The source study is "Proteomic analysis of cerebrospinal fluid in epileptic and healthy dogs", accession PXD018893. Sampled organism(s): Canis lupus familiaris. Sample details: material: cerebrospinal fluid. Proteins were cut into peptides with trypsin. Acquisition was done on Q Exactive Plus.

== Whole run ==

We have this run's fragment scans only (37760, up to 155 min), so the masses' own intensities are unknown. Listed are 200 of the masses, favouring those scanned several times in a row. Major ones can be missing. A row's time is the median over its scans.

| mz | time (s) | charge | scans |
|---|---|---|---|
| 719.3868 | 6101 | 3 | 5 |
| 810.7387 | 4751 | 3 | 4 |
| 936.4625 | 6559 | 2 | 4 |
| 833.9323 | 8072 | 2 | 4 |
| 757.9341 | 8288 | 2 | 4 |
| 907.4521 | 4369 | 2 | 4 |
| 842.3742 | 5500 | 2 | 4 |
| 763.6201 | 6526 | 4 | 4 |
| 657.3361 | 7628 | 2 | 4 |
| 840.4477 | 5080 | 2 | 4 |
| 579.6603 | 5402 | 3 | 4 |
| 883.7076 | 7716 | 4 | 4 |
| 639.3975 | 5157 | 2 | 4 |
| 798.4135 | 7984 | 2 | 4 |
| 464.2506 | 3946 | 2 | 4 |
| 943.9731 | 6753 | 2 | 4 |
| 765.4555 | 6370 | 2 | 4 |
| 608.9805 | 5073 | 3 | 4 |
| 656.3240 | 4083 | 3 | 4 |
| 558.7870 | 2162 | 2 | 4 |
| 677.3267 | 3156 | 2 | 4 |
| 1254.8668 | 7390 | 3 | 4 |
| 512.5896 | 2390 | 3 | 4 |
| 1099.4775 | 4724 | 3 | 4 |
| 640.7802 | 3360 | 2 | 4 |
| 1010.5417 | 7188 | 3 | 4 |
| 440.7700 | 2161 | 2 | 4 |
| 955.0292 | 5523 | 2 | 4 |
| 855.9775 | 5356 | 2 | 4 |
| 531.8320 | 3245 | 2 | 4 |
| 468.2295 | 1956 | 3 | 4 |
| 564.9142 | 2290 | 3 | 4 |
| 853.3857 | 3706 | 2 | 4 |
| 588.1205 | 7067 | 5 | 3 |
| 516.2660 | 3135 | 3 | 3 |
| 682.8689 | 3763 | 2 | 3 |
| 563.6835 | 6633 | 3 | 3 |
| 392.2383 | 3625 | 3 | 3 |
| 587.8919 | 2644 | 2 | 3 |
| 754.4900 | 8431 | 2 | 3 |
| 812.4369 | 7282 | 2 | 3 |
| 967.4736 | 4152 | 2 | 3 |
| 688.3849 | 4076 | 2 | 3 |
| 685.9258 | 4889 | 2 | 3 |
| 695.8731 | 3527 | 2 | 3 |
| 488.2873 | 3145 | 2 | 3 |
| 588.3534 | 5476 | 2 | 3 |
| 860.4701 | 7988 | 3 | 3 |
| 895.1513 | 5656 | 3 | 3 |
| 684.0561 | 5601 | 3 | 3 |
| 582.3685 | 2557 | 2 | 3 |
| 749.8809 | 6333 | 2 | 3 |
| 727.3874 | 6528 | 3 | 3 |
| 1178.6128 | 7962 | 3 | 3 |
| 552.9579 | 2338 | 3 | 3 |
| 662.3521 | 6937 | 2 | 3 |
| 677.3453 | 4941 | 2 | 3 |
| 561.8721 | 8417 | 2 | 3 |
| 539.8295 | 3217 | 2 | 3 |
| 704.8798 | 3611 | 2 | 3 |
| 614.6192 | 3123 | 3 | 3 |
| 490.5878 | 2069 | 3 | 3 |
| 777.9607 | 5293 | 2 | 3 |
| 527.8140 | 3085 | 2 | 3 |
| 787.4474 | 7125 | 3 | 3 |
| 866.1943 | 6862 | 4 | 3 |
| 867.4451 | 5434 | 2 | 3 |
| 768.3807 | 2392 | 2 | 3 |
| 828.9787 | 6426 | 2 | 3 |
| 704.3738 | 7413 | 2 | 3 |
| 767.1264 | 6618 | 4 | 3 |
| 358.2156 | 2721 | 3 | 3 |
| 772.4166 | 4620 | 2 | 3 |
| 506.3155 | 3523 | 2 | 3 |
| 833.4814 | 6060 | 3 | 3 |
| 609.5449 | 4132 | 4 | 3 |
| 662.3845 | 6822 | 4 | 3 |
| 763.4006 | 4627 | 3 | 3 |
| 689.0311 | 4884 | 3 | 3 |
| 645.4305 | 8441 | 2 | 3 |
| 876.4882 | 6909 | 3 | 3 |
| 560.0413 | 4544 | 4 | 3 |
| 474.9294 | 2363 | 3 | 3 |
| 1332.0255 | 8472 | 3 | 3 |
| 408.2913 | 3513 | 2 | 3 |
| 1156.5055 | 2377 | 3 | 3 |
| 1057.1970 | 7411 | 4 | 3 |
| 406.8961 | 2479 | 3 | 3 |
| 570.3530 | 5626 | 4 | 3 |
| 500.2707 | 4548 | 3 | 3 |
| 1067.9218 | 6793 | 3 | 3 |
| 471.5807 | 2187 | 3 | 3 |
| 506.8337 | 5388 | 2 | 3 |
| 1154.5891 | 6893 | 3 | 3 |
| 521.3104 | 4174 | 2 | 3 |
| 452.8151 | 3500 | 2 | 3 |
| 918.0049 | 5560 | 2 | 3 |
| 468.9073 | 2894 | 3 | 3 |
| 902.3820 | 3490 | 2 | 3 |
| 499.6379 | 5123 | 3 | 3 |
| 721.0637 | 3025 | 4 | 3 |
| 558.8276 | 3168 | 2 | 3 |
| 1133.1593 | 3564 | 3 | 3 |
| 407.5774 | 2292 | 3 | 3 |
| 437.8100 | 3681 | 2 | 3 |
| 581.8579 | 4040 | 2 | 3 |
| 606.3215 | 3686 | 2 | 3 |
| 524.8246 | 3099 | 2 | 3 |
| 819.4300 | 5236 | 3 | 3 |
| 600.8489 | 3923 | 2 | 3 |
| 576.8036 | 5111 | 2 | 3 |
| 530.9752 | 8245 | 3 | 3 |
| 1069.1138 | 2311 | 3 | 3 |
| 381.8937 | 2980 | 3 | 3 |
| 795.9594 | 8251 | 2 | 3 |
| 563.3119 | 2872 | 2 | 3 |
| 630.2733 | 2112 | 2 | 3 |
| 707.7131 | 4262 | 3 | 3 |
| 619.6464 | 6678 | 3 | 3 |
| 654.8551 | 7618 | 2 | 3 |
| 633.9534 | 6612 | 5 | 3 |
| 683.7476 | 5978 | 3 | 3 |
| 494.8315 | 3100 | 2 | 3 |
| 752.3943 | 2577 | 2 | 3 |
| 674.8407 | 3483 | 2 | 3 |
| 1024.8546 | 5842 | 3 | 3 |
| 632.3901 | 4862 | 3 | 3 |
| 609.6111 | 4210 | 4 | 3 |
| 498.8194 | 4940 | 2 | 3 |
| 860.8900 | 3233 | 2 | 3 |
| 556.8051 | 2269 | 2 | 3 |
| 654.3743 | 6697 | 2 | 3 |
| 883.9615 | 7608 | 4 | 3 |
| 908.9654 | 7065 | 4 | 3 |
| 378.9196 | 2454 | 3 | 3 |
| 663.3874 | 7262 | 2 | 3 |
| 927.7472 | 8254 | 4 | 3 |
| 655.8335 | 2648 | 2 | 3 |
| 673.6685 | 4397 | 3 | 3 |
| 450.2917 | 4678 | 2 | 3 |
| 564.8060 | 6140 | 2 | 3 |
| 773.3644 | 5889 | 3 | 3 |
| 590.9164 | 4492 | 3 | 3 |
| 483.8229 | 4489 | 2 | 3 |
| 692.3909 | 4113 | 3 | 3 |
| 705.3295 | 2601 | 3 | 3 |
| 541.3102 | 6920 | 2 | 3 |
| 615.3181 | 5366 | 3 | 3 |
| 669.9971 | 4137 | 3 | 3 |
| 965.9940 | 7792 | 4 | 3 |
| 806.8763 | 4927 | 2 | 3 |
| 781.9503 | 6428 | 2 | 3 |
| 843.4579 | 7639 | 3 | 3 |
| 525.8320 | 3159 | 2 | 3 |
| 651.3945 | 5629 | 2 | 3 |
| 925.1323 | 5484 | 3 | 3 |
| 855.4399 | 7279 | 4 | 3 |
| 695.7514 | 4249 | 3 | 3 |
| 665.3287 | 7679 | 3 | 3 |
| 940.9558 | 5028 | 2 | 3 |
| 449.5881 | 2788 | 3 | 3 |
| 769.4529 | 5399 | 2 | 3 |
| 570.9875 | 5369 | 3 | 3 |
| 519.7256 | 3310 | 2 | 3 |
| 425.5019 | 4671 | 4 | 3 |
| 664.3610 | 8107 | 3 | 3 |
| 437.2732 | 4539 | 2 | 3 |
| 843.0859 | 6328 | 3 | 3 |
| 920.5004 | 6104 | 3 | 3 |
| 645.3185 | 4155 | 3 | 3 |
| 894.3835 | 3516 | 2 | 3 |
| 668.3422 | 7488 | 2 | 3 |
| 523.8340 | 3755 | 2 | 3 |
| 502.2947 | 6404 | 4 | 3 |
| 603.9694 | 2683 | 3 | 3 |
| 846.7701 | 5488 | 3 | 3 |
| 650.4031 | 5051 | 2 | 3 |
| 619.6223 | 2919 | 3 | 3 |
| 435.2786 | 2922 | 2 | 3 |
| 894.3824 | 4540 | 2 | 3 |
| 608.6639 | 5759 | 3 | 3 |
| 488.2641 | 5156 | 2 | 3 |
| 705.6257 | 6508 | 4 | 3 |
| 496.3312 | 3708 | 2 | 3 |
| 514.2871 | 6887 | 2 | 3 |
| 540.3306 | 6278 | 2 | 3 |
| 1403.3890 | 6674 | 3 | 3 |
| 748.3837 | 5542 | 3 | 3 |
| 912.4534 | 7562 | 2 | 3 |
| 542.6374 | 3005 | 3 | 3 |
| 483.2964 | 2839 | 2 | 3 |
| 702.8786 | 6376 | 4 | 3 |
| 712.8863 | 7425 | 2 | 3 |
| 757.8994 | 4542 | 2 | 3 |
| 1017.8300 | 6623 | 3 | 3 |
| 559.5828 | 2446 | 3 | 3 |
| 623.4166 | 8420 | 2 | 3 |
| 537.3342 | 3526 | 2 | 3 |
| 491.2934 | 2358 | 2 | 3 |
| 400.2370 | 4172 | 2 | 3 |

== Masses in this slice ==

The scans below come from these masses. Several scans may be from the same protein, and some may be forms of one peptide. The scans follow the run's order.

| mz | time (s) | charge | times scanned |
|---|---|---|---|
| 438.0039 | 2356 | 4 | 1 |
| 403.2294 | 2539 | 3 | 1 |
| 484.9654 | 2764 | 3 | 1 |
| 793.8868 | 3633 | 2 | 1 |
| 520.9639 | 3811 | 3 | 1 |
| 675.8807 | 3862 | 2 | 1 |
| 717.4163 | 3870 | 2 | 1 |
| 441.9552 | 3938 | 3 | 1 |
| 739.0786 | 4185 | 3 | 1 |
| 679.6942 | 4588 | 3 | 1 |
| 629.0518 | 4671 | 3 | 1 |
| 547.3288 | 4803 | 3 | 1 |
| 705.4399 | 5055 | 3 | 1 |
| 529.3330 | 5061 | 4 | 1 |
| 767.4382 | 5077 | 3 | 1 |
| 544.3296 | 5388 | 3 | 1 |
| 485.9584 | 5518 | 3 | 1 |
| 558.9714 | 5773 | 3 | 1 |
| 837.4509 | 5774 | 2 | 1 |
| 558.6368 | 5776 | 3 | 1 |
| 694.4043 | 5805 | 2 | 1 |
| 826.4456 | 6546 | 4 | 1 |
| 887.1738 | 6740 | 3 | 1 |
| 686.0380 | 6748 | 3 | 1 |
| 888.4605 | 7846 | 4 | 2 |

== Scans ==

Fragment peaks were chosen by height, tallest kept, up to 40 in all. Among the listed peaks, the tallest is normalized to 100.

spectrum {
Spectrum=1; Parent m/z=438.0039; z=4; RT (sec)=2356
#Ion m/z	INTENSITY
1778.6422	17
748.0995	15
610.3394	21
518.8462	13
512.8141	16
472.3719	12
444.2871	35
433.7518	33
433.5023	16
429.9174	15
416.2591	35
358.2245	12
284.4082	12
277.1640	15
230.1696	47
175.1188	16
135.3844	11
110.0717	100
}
Proposed sequence: [+229.1629]-QATK[+229.1629]HN[+0.9840]GHLQR (0.90)
Fragment annotation:
- imm H, 110.0717
- y1, 175.1188
- cleaved tag, 230.1696
- y4(2+), 277.1640
- b1, 358.2245
- y3, 416.2591
- p-H2O(4+), 433.5023
- p-NH3(4+), 433.7518
- b4(2+), 444.2871
- b5(2+), 512.8141
- y5, 610.3394

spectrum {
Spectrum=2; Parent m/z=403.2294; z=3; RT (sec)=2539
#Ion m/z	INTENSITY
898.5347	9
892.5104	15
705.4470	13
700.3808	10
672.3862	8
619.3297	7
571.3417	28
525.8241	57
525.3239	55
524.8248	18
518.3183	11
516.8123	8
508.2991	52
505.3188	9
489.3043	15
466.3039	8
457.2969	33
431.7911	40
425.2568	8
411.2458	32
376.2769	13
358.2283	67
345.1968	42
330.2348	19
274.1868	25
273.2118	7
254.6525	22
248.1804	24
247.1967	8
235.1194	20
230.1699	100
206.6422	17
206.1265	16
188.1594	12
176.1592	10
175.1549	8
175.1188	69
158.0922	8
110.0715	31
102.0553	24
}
Proposed sequence: [+229.1629]-QVNEPHVR (0.99)
Fragment annotation:
- imm E, 102.0553
- imm H, 110.0715
- y1-NH3, 158.0922
- y1, 175.1188
- y3(2+), 206.1265
- cleaved tag, 230.1699
- internal-PH, 235.1194
- y4(2+), 254.6525
- y2, 274.1868
- a1, 330.2348
- b1, 358.2283
- y3, 411.2458
- b2, 457.2969
- y4, 508.2991
- b3, 571.3417
- y5-H2O, 619.3297
- a4, 672.3862
- b4, 700.3808

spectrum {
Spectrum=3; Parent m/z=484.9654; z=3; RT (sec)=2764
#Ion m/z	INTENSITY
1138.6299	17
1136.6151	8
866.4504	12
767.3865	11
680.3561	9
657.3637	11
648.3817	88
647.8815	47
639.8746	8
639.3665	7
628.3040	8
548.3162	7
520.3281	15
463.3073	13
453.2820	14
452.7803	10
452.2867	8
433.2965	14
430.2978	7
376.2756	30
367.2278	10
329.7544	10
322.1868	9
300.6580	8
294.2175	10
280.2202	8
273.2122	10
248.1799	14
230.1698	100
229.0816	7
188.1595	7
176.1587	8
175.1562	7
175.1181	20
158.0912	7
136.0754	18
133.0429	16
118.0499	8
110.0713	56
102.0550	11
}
Proposed sequence: [+229.1629]-K[+229.1629]VSC[+57.0215]SGK[+229.1629] (0.90)
Fragment annotation:
- imm C(cam), 133.0429
- cleaved tag, 230.1698
- b1(2+), 294.2175
- y1, 376.2756
- y2, 433.2965
- y3, 520.3281
- y4, 680.3561
- y5, 767.3865
- y6, 866.4504

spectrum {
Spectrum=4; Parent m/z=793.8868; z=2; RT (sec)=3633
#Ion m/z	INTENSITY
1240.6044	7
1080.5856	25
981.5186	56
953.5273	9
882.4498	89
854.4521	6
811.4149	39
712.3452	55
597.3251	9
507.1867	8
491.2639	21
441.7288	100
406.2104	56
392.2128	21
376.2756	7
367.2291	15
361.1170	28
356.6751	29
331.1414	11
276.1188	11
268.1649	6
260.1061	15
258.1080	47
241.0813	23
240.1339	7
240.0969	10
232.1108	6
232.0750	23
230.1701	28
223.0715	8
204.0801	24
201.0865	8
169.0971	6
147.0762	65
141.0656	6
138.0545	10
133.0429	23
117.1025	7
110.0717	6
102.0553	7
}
Proposed sequence: [+229.1629]-HTEDVAVVC[+57.0215]AEQ (0.99)
Fragment annotation:
- imm E, 102.0553
- imm H, 110.0717
- imm C(cam), 133.0429
- y1, 147.0762
- internal-AE, 201.0865
- internal-C[+57.0215]A-CO, 204.0801
- cleaved tag, 230.1701
- internal-C[+57.0215]A, 232.0750
- internal-VC[+57.0215]-CO, 232.1108
- y2-H2O, 258.1080
- internal-VC[+57.0215], 260.1061
- y2, 276.1188
- internal-VC[+57.0215]A, 331.1414
- internal-C[+57.0215]AE, 361.1170
- b1, 367.2291
- b6(2+), 441.7288
- b7(2+), 491.2639
- y4, 507.1867
- b4, 712.3452
- b5, 811.4149
- a6, 854.4521
- b6, 882.4498
- a7, 953.5273
- b7, 981.5186
- b8, 1080.5856

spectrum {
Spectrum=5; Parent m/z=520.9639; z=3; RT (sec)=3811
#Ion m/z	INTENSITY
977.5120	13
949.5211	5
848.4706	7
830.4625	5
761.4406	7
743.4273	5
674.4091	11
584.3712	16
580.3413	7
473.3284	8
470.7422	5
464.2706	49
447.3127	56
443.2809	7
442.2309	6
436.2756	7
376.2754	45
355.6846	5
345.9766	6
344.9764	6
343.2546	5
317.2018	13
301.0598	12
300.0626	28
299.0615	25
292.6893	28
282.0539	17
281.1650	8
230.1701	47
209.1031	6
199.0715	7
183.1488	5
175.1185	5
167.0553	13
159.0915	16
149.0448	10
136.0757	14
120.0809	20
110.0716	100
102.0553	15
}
Proposed sequence: [+229.1629]-SFPLSSEHAK[+229.1629] (0.99)
Fragment annotation:
- imm E, 102.0553
- imm H, 110.0716
- imm F, 120.0809
- internal-HA, 209.1031
- cleaved tag, 230.1701
- y3(2+), 292.6893
- b1, 317.2018
- y1, 376.2754
- a2, 436.2756
- y2, 447.3127
- b2, 464.2706
- y3, 584.3712
- b4, 674.4091
- b5-H2O, 743.4273
- b5, 761.4406
- b6-H2O, 830.4625
- b6, 848.4706
- a7, 949.5211
- b7, 977.5120

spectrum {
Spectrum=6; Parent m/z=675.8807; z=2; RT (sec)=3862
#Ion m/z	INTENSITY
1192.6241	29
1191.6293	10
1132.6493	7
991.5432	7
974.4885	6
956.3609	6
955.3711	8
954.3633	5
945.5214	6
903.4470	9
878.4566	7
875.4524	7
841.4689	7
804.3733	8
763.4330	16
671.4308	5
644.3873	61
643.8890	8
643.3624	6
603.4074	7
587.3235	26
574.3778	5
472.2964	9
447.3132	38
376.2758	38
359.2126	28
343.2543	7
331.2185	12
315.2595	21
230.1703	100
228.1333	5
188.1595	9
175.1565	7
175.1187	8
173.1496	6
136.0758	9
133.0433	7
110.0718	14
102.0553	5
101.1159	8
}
Proposed sequence: [+229.1629]-ELDC[+57.0215]GVAK[+229.1629] selected as M+1 (0.99)
Fragment annotation:
- imm E, 102.0553
- imm C(cam), 133.0433
- internal-GVA, 228.1333
- cleaved tag, 230.1703
- a1, 331.2185
- b1, 359.2126
- y1, 376.2758
- y2, 447.3132
- b2, 472.2964
- b3, 587.3235
- y4, 603.4074
- y5, 763.4330
- b5, 804.3733
- a6, 875.4524
- y6, 878.4566
- b6, 903.4470
- b7, 974.4885
- y7, 991.5432

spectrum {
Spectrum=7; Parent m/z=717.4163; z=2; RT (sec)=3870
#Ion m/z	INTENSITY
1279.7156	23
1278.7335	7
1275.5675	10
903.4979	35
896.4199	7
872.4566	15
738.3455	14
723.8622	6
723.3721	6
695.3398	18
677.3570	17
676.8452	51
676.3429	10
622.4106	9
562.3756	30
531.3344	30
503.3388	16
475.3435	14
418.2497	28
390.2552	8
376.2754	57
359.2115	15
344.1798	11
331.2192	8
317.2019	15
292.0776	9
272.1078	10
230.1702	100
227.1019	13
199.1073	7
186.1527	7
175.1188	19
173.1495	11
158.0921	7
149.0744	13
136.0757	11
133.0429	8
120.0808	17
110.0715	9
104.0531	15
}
Proposed sequence: [+229.1629]-STLPEDSVK[+229.1629] (0.99)
Fragment annotation:
- cleaved tag, 230.1702
- b1, 317.2019
- y1, 376.2754
- a2, 390.2552
- b2, 418.2497
- y2, 475.3435
- a3, 503.3388
- b3, 531.3344
- y3, 562.3756
- b6, 872.4566
- y6, 903.4979

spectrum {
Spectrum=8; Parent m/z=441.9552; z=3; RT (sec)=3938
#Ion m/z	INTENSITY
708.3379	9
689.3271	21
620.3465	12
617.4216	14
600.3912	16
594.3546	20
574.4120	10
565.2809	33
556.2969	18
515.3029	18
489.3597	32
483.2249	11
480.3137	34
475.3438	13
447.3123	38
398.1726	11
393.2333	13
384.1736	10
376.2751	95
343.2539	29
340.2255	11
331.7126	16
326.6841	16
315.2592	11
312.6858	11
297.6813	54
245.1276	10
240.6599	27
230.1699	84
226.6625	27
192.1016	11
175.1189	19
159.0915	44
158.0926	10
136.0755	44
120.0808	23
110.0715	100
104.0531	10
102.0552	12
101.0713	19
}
Proposed sequence: [+229.1629]-LHNIQIK[+229.1629] (0.99)
Fragment annotation:
- imm Q, 101.0713
- imm H, 110.0715
- cleaved tag, 230.1699
- b2(2+), 240.6599
- b3(2+), 297.6813
- a1, 315.2592
- b1, 343.2539
- y1, 376.2751
- b2, 480.3137
- y2, 489.3597
- b3, 594.3546
- y3-NH3, 600.3912
- y3, 617.4216

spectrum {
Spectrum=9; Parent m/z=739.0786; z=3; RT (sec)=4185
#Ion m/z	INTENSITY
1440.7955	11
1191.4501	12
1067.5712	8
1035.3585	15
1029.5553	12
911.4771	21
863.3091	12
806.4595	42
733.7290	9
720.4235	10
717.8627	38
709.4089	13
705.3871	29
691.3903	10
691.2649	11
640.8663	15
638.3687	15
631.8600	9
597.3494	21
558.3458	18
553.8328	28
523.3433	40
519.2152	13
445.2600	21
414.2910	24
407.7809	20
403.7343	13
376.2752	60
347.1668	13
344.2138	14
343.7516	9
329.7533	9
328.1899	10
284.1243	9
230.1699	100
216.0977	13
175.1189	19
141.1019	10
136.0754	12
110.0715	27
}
Proposed sequence: [+229.1629]-K[+229.1629]VQYESSEPADFK[+229.1629] (0.99)
Fragment annotation:
- imm Y, 136.0754
- cleaved tag, 230.1699
- internal-PAD, 284.1243
- b2(2+), 343.7516
- y1, 376.2752
- y5(2+), 403.7343
- b3(2+), 407.7809
- y2, 523.3433
- b5(2+), 553.8328
- b6(2+), 597.3494
- b7-H2O(2+), 631.8600
- y3, 638.3687
- b7(2+), 640.8663
- y4-H2O, 691.3903
- b8(2+), 705.3871
- y4, 709.4089
- y5, 806.4595
- b12-H2O(2+), 911.4771

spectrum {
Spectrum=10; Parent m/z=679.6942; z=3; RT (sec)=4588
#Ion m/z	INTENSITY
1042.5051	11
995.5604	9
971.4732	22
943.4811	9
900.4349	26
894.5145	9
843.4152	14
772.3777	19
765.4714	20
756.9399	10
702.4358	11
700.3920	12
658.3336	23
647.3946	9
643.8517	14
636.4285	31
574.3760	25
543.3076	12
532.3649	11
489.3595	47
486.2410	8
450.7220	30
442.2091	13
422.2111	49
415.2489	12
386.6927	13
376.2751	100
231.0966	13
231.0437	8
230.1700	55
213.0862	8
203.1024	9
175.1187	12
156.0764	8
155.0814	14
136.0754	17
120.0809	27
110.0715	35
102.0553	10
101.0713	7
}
Proposed sequence: [+229.1629]-GQQDNAGAATEEFIK[+229.1629] (0.99)
Fragment annotation:
- imm Q, 101.0713
- imm E, 102.0553
- imm F, 120.0809
- internal-TE-CO, 203.1024
- internal-TE-H2O, 213.0862
- cleaved tag, 230.1700
- internal-TE, 231.0966
- y1, 376.2751
- b2, 415.2489
- y2, 489.3595
- b3, 543.3076
- y3, 636.4285
- b4, 658.3336
- y4, 765.4714
- b5, 772.3777
- b6, 843.4152
- y5, 894.5145
- b7, 900.4349
- a8, 943.4811
- b8, 971.4732
- y6, 995.5604
- b9, 1042.5051

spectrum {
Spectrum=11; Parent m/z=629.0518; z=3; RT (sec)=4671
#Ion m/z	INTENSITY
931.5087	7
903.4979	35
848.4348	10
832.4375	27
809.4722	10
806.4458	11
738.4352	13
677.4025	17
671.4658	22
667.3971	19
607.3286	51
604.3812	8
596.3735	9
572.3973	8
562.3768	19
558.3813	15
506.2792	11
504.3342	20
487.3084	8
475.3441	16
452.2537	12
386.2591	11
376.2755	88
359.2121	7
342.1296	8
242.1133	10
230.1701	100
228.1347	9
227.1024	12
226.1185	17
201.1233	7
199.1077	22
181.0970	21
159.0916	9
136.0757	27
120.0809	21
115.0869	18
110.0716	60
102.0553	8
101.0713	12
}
Proposed sequence: LSLK[+229.1629]PTLPEDSVK[+229.1629] (0.98)
Fragment annotation:
- imm E, 102.0553
- b2, 201.1233
- cleaved tag, 230.1701
- internal-PED, 342.1296
- y1, 376.2755
- y6(2+), 452.2537
- y2, 475.3441
- internal-SLK[+229.1629], 558.3813
- y3, 562.3768
- b4, 671.4658
- y4, 677.4025
- y5, 806.4458
- y6, 903.4979

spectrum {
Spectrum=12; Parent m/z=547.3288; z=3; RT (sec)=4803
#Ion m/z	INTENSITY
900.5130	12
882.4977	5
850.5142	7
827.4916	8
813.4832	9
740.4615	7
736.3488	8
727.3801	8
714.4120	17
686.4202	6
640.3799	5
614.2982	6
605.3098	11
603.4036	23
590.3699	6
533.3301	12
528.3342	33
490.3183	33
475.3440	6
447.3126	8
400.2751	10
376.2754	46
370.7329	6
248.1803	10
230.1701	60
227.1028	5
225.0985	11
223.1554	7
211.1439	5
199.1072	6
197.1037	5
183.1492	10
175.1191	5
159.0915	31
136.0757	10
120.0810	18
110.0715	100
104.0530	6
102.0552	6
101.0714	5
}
Proposed sequence: [+229.1629]-GLQWVSHINK[+229.1629] (0.99)
Fragment annotation:
- imm Q, 101.0714
- imm H, 110.0715
- imm W, 159.0915
- internal-SH-CO, 197.1037
- internal-SH, 225.0985
- cleaved tag, 230.1701
- y4(2+), 370.7329
- y1, 376.2754
- b2, 400.2751
- y2, 490.3183
- b3, 528.3342
- y3, 603.4036
- a4, 686.4202
- b4, 714.4120
- y4, 740.4615
- b5, 813.4832
- y5, 827.4916
- b6-H2O, 882.4977
- b6, 900.5130

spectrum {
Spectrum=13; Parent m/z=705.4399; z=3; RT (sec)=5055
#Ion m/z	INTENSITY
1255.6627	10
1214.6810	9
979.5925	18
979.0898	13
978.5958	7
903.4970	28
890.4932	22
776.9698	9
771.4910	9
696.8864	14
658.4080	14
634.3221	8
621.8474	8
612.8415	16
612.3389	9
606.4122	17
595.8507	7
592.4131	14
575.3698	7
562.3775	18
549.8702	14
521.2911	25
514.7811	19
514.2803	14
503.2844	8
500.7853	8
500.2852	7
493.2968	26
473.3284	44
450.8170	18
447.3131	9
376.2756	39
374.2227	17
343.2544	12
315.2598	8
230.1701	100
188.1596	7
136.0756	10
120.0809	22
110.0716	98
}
Compared with scan 11, the neutral mass is about 229.16 Da heavier. Recurring here: that scan's y1, y3 and y6.
Proposed sequence: [+229.1629]-LSLK[+229.1629]PTLPEDSVK[+229.1629] (0.99)
Fragment annotation:
- cleaved tag, 230.1701
- a1, 315.2598
- b1, 343.2544
- y1, 376.2756
- b4(2+), 450.8170
- y7-NH3(2+), 500.2852
- y7-NH3(2+) 13C, 500.7853
- b6(2+), 549.8702
- y3, 562.3775
- b7(2+), 606.4122
- b10(2+), 776.9698
- y6, 903.4970
- y9, 1214.6810

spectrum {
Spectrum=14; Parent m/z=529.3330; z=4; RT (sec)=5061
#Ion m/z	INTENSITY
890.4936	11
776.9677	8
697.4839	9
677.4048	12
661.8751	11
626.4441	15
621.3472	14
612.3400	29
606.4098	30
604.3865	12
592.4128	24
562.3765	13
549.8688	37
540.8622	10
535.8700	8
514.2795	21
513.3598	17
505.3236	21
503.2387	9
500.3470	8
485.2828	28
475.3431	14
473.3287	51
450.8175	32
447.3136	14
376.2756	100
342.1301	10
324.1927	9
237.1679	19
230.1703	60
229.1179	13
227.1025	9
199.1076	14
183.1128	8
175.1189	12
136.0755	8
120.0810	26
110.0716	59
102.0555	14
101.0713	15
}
The same neutral mass as scan 13, in a different charge state and at about the same time. Shared peaks include scan 13's b4(2+), b6(2+), b7(2+), b10(2+), y1 and y3.
Proposed sequence: [+229.1629]-LSLK[+229.1629]PTLPEDSVK[+229.1629] (0.99)
Fragment annotation:
- imm E, 102.0555
- cleaved tag, 230.1703
- internal-PED, 342.1301
- y1, 376.2756
- b4(2+), 450.8175
- y2, 475.3431
- b6-H2O(2+), 540.8622
- b6(2+), 549.8688
- y3, 562.3765
- b7(2+), 606.4098
- y4, 677.4048
- b10(2+), 776.9677

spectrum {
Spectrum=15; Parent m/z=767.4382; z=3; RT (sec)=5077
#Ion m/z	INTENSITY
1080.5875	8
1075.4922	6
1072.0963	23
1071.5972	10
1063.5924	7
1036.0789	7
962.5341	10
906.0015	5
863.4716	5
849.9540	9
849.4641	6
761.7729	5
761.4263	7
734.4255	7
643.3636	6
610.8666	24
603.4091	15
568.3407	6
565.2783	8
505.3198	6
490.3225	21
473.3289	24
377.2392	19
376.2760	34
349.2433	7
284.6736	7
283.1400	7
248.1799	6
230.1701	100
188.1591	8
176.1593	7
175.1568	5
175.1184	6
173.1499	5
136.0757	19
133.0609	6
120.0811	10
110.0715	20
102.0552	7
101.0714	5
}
Proposed sequence: [+229.1629]-FLIYAQDK[+229.1629]ETQEK[+229.1629] (0.99)
Fragment annotation:
- imm Q, 101.0714
- imm E, 102.0552
- imm F, 120.0811
- imm Y, 136.0757
- cleaved tag, 230.1701
- a1, 349.2433
- y1, 376.2760
- b1, 377.2392
- b2, 490.3225
- y2, 505.3198
- b3, 603.4091
- y6(2+), 610.8666
- y4, 734.4255
- p-NH3(3+), 761.7729
- y10(2+), 849.4641
- y5, 863.4716
- y11(2+), 906.0015
- y12(2+), 962.5341
- b7, 1080.5875

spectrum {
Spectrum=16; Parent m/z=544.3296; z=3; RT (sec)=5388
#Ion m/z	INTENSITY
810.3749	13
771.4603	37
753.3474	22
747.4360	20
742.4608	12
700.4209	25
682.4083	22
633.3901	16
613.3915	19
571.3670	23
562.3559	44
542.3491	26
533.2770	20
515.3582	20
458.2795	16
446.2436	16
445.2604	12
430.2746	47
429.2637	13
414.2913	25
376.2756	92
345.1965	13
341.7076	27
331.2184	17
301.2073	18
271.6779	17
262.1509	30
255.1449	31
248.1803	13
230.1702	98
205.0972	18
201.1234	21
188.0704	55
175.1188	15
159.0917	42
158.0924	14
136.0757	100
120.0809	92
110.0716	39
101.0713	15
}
Proposed sequence: [+229.1629]-ALQASALNAWK[+229.1629] (0.99)
Fragment annotation:
- imm Q, 101.0713
- imm W, 159.0917
- cleaved tag, 230.1702
- b1, 301.2073
- y1, 376.2756
- b2, 414.2913
- b3, 542.3491
- y2, 562.3559
- b4, 613.3915
- y3, 633.3901
- b5-H2O, 682.4083
- b5, 700.4209
- y4, 747.4360
- b6, 771.4603

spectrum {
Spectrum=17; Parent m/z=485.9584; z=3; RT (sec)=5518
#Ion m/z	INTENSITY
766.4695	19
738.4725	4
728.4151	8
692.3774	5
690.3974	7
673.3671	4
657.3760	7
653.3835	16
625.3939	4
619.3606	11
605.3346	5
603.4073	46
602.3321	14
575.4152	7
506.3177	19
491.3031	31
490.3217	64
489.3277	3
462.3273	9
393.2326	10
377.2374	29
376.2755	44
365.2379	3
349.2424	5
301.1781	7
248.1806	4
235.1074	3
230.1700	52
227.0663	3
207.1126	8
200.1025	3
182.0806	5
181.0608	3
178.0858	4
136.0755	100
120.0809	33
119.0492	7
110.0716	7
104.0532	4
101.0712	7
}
Against scan 15, the neutral mass is about 844.44 Da lighter. Recurring here: scan 15's b1, b2, b3 and y1.
Proposed sequence: [+229.1629]-FLIYAQDK[+229.1629] (0.99)
Fragment annotation:
- imm Q, 101.0712
- imm F, 120.0809
- imm Y, 136.0755
- internal-AQ, 200.1025
- internal-YA-CO, 207.1126
- cleaved tag, 230.1700
- internal-YA, 235.1074
- y3-H2O(2+), 301.1781
- a1, 349.2424
- y1, 376.2755
- b1, 377.2374
- a2, 462.3273
- b2, 490.3217
- y2, 491.3031
- a3, 575.4152
- y3-NH3, 602.3321
- b3, 603.4073
- y3, 619.3606
- y4-NH3, 673.3671
- y4, 690.3974
- a4, 738.4725
- b4, 766.4695

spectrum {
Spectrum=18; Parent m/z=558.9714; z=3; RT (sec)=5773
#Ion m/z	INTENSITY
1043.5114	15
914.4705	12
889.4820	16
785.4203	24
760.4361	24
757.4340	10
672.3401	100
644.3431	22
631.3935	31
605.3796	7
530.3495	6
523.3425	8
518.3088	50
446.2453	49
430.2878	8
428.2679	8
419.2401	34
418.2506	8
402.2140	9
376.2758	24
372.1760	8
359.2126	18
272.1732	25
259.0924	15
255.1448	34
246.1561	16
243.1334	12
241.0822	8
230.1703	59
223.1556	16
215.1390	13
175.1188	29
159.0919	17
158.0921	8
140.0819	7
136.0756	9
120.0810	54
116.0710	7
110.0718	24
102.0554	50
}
Proposed sequence: [+229.1629]-ESPEIEEIVFPR selected as M+1 (0.99)
Fragment annotation:
- imm E, 102.0554
- imm F, 120.0810
- y1-NH3, 158.0921
- y1, 175.1188
- internal-EI-CO, 215.1390
- cleaved tag, 230.1703
- internal-EE-H2O, 241.0822
- internal-EI, 243.1334
- y2-NH3, 255.1448
- internal-EE, 259.0924
- y2, 272.1732
- b1, 359.2126
- internal-EIE, 372.1760
- y3-NH3, 402.2140
- a2, 418.2506
- y3, 419.2401
- b2, 446.2453
- y4, 518.3088
- y5, 631.3935
- a4, 644.3431
- b4, 672.3401
- a5, 757.4340
- y6, 760.4361
- b5, 785.4203
- y7, 889.4820
- b6, 914.4705
- b7, 1043.5114

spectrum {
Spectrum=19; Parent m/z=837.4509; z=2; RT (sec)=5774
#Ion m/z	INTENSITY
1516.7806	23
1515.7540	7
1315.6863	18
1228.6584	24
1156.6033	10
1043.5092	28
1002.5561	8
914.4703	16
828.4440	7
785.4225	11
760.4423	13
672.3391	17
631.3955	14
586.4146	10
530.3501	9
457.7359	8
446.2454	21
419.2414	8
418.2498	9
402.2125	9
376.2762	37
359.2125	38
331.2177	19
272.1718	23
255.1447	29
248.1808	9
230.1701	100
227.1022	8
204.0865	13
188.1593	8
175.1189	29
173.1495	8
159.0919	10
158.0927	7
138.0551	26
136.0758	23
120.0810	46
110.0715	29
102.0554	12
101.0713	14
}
Proposed sequence: [+229.1629]-ESPEIEEIVFPR (0.99)
Fragment annotation:
- imm E, 102.0554
- imm F, 120.0810
- y1-NH3, 158.0927
- y1, 175.1189
- internal-PE, 227.1022
- cleaved tag, 230.1701
- y2-NH3, 255.1447
- y2, 272.1718
- a1, 331.2177
- b1, 359.2125
- y3-NH3, 402.2125
- a2, 418.2498
- y3, 419.2414
- b2, 446.2454
- y5, 631.3955
- b4, 672.3391
- y6, 760.4423
- b5, 785.4225
- p-H2O(2+), 828.4440
- b6, 914.4703
- y8, 1002.5561
- b7, 1043.5092
- b8, 1156.6033
- y10, 1228.6584
- y11, 1315.6863

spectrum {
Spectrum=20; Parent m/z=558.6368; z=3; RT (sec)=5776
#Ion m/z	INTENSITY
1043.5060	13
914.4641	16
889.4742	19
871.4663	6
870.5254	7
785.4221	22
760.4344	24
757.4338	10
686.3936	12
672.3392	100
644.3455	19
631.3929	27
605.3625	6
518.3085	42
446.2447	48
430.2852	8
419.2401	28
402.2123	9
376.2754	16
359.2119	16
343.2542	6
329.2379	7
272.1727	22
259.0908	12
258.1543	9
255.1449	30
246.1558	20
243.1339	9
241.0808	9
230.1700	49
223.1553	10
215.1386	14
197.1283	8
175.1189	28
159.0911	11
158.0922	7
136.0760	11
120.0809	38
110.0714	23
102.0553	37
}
The same neutral mass as scan 19, in a different charge state and at about the same time. The peaks in common include scan 19's b5, b6, b7, y1, y2, y3, y5 and y6.
Proposed sequence: [+229.1629]-ESPEIEEIVFPR (0.99)
Fragment annotation:
- imm E, 102.0553
- imm F, 120.0809
- y1-NH3, 158.0922
- y1, 175.1189
- internal-EI-CO, 215.1386
- cleaved tag, 230.1700
- internal-EE-H2O, 241.0808
- internal-EI, 243.1339
- y2-NH3, 255.1449
- internal-EE, 259.0908
- y2, 272.1727
- b1, 359.2119
- y3-NH3, 402.2123
- y3, 419.2401
- b2, 446.2447
- y4, 518.3085
- y5, 631.3929
- a4, 644.3455
- b4, 672.3392
- a5, 757.4338
- y6, 760.4344
- b5, 785.4221
- y7-H2O, 871.4663
- y7, 889.4742
- b6, 914.4641
- b7, 1043.5060

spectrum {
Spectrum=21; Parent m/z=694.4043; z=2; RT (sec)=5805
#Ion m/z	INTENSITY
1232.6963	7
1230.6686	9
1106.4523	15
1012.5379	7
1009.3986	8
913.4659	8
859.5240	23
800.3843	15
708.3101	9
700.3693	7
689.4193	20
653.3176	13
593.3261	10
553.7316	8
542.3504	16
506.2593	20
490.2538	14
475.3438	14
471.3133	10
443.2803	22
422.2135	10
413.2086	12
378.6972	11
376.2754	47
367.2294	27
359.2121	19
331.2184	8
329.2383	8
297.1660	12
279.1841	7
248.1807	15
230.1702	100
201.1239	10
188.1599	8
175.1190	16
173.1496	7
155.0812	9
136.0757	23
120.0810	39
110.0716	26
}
Proposed sequence: [+229.1629]-EMYFLVK[+229.1629] (0.99)
Fragment annotation:
- imm F, 120.0810
- imm Y, 136.0757
- cleaved tag, 230.1702
- a1, 331.2184
- b1, 359.2121
- y1, 376.2754
- y2, 475.3438
- b2, 490.2538
- b3, 653.3176
- b4, 800.3843
- b5, 913.4659
- b6, 1012.5379

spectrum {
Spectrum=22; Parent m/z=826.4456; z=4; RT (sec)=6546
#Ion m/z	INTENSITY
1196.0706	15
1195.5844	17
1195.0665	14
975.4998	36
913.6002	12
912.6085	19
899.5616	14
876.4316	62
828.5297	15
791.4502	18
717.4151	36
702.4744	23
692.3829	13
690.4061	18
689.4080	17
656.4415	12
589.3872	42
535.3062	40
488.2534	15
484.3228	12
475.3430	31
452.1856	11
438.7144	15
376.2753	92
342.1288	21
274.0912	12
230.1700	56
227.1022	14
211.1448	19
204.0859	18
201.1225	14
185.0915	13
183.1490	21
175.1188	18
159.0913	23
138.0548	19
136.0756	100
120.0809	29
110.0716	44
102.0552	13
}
Proposed sequence: [+229.1629]-TGFPEDVYSAVLSQDVHEGQPLLNVK[+229.1629] selected as M+2 (0.90)
Fragment annotation:
- imm E, 102.0552
- imm H, 110.0716
- imm F, 120.0809
- imm Y, 136.0756
- internal-PL-CO, 183.1490
- internal-LS, 201.1225
- internal-PL, 211.1448
- internal-PE, 227.1022
- cleaved tag, 230.1700
- internal-PED, 342.1288
- y1, 376.2753
- internal-HEGQ, 452.1856
- y2, 475.3430
- b3, 535.3062
- y3, 589.3872
- y4, 702.4744
- b6, 876.4316
- y6, 912.6085
- b7, 975.4998

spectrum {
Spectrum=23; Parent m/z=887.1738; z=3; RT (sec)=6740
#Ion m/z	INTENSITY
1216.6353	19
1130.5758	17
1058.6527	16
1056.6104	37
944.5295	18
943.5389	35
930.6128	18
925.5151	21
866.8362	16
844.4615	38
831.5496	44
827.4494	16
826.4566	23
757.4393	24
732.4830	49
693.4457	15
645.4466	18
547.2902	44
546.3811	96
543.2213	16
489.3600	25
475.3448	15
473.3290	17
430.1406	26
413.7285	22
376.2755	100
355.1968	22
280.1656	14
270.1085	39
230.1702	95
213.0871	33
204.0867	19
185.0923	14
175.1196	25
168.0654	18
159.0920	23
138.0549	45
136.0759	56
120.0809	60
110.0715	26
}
Proposed sequence: [+229.1629]-DTTPLSVLC[+57.0215]GPDIQVVSVGIK[+229.1629] selected as M+3 (0.99)
Fragment annotation:
- internal-PD-CO, 185.0923
- internal-PD, 213.0871
- cleaved tag, 230.1702
- internal-GPD, 270.1085
- y1, 376.2755
- internal-C[+57.0215]GPD, 430.1406
- y2, 489.3600
- y3, 546.3811
- b3, 547.2902
- y4, 645.4466
- y5, 732.4830
- b5, 757.4393
- b6-H2O, 826.4566
- y6, 831.5496
- b6, 844.4615
- b7-H2O, 925.5151
- y7, 930.6128
- b7, 943.5389
- b8, 1056.6104
- b9, 1216.6353

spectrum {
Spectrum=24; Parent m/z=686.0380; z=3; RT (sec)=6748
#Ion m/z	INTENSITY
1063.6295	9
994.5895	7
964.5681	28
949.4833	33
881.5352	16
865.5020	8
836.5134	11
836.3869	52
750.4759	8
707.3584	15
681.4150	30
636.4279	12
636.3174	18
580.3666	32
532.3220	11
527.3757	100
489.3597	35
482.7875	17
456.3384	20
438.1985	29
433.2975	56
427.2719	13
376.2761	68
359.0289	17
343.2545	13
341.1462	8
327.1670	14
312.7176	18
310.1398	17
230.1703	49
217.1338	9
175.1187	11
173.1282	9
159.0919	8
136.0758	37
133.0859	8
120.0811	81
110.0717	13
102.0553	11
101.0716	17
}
Proposed sequence: [+229.1629]-ENYAELLEDNFLK[+229.1629] (0.99)
Fragment annotation:
- imm E, 102.0553
- imm F, 120.0811
- imm Y, 136.0758
- cleaved tag, 230.1703
- y1, 376.2761
- y2, 489.3597
- b3, 636.3174
- y3, 636.4279
- b4, 707.3584
- y4, 750.4759
- b5, 836.3869
- y5, 865.5020
- b6, 949.4833

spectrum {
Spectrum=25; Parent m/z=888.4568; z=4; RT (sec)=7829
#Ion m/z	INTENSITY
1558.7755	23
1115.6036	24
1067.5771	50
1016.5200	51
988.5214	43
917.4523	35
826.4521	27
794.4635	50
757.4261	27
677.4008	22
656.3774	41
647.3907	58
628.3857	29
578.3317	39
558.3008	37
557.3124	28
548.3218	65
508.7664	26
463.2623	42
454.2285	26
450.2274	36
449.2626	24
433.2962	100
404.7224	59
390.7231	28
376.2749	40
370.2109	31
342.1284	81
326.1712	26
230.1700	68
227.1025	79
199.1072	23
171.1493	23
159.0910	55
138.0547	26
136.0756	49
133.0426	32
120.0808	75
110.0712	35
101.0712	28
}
Proposed sequence: not identified

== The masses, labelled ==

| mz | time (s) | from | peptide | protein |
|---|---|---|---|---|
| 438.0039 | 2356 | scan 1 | [+229.1629]-QATK[+229.1629]HN[+0.9840]GHLQR | CDH2 |
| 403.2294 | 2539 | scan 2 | [+229.1629]-QVNEPHVR | COL6A1 |
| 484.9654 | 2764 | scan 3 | [+229.1629]-K[+229.1629]VSC[+57.0215]SGK[+229.1629] | CD5L |
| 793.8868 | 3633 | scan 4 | [+229.1629]-HTEDVAVVC[+57.0215]AEQ | CD5L |
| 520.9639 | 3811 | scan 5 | [+229.1629]-SFPLSSEHAK[+229.1629] | CDH2 |
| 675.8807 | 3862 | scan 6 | [+229.1629]-ELDC[+57.0215]GVAK[+229.1629] selected as M+1 | CD5L |
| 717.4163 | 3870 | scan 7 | [+229.1629]-STLPEDSVK[+229.1629] | a variant or close relative of CDH2 |
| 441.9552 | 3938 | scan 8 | [+229.1629]-LHNIQIK[+229.1629] | CD86 |
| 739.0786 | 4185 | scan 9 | [+229.1629]-K[+229.1629]VQYESSEPADFK[+229.1629] | CDH2 |
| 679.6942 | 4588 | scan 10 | [+229.1629]-GQQDNAGAATEEFIK[+229.1629] | ALDOC |
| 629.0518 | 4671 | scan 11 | LSLK[+229.1629]PTLPEDSVK[+229.1629] | CDH2 |
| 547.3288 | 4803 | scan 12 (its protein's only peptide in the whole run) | [+229.1629]-GLQWVSHINK[+229.1629] | Ig-like domain-containing protein (A0A8P0SU88) (rests on one peptide) |
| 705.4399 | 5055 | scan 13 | [+229.1629]-LSLK[+229.1629]PTLPEDSVK[+229.1629] | CDH2 |
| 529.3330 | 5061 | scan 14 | [+229.1629]-LSLK[+229.1629]PTLPEDSVK[+229.1629] | CDH2 |
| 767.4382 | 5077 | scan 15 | [+229.1629]-FLIYAQDK[+229.1629]ETQEK[+229.1629] | CDH2 |
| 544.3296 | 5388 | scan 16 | [+229.1629]-ALQASALNAWK[+229.1629] | ALDOC |
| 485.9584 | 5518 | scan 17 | [+229.1629]-FLIYAQDK[+229.1629] | CDH2 |
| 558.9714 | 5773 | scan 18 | [+229.1629]-ESPEIEEIVFPR selected as M+1 | CDH2 |
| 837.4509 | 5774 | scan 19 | [+229.1629]-ESPEIEEIVFPR | CDH2 |
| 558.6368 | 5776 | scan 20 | [+229.1629]-ESPEIEEIVFPR | CDH2 |
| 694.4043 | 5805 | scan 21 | [+229.1629]-EMYFLVK[+229.1629] | CD86 |
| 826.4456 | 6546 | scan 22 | [+229.1629]-TGFPEDVYSAVLSQDVHEGQPLLNVK[+229.1629] selected as M+2 | CDH2 |
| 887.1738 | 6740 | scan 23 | [+229.1629]-DTTPLSVLC[+57.0215]GPDIQVVSVGIK[+229.1629] selected as M+3 | COL6A1 |
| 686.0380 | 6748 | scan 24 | [+229.1629]-ENYAELLEDNFLK[+229.1629] | COL6A1 |
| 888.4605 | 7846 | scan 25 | unknown | - |

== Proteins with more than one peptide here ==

- Scans 1, 5, 7, 9, 11, 13, 14, 15, 17, 18, 19, 20 and 22: 9 peptides of Cadherin-2 (CDH2, A0A8C0SNQ2) or of its close relatives.
- Scans 2, 23 and 24: 3 peptides of Collagen alpha-1(VI) chain (COL6A1, A0A8C0Z1U8). These scans cover residues 736-756, 789-801 and 975-982 of its 1026 residues.
- Scans 3, 4 and 6: 3 peptides of Apoptosis inhibitor of macrophage (CD5L, W8VYQ1). These scans cover residues 64-71, 197-203 and 329-340 of its 340 residues.
- Scans 8 and 21: 2 peptides of T-lymphocyte activation antigen CD86 (CD86, A0A8P0TS20). These scans cover residues 97-103 and 169-175 of its 362 residues.
- Scans 10 and 16: 2 peptides of Fructose-bisphosphate aldolase (ALDOC, A0A8C0Z329). These scans cover residues 305-330 of its 364 residues.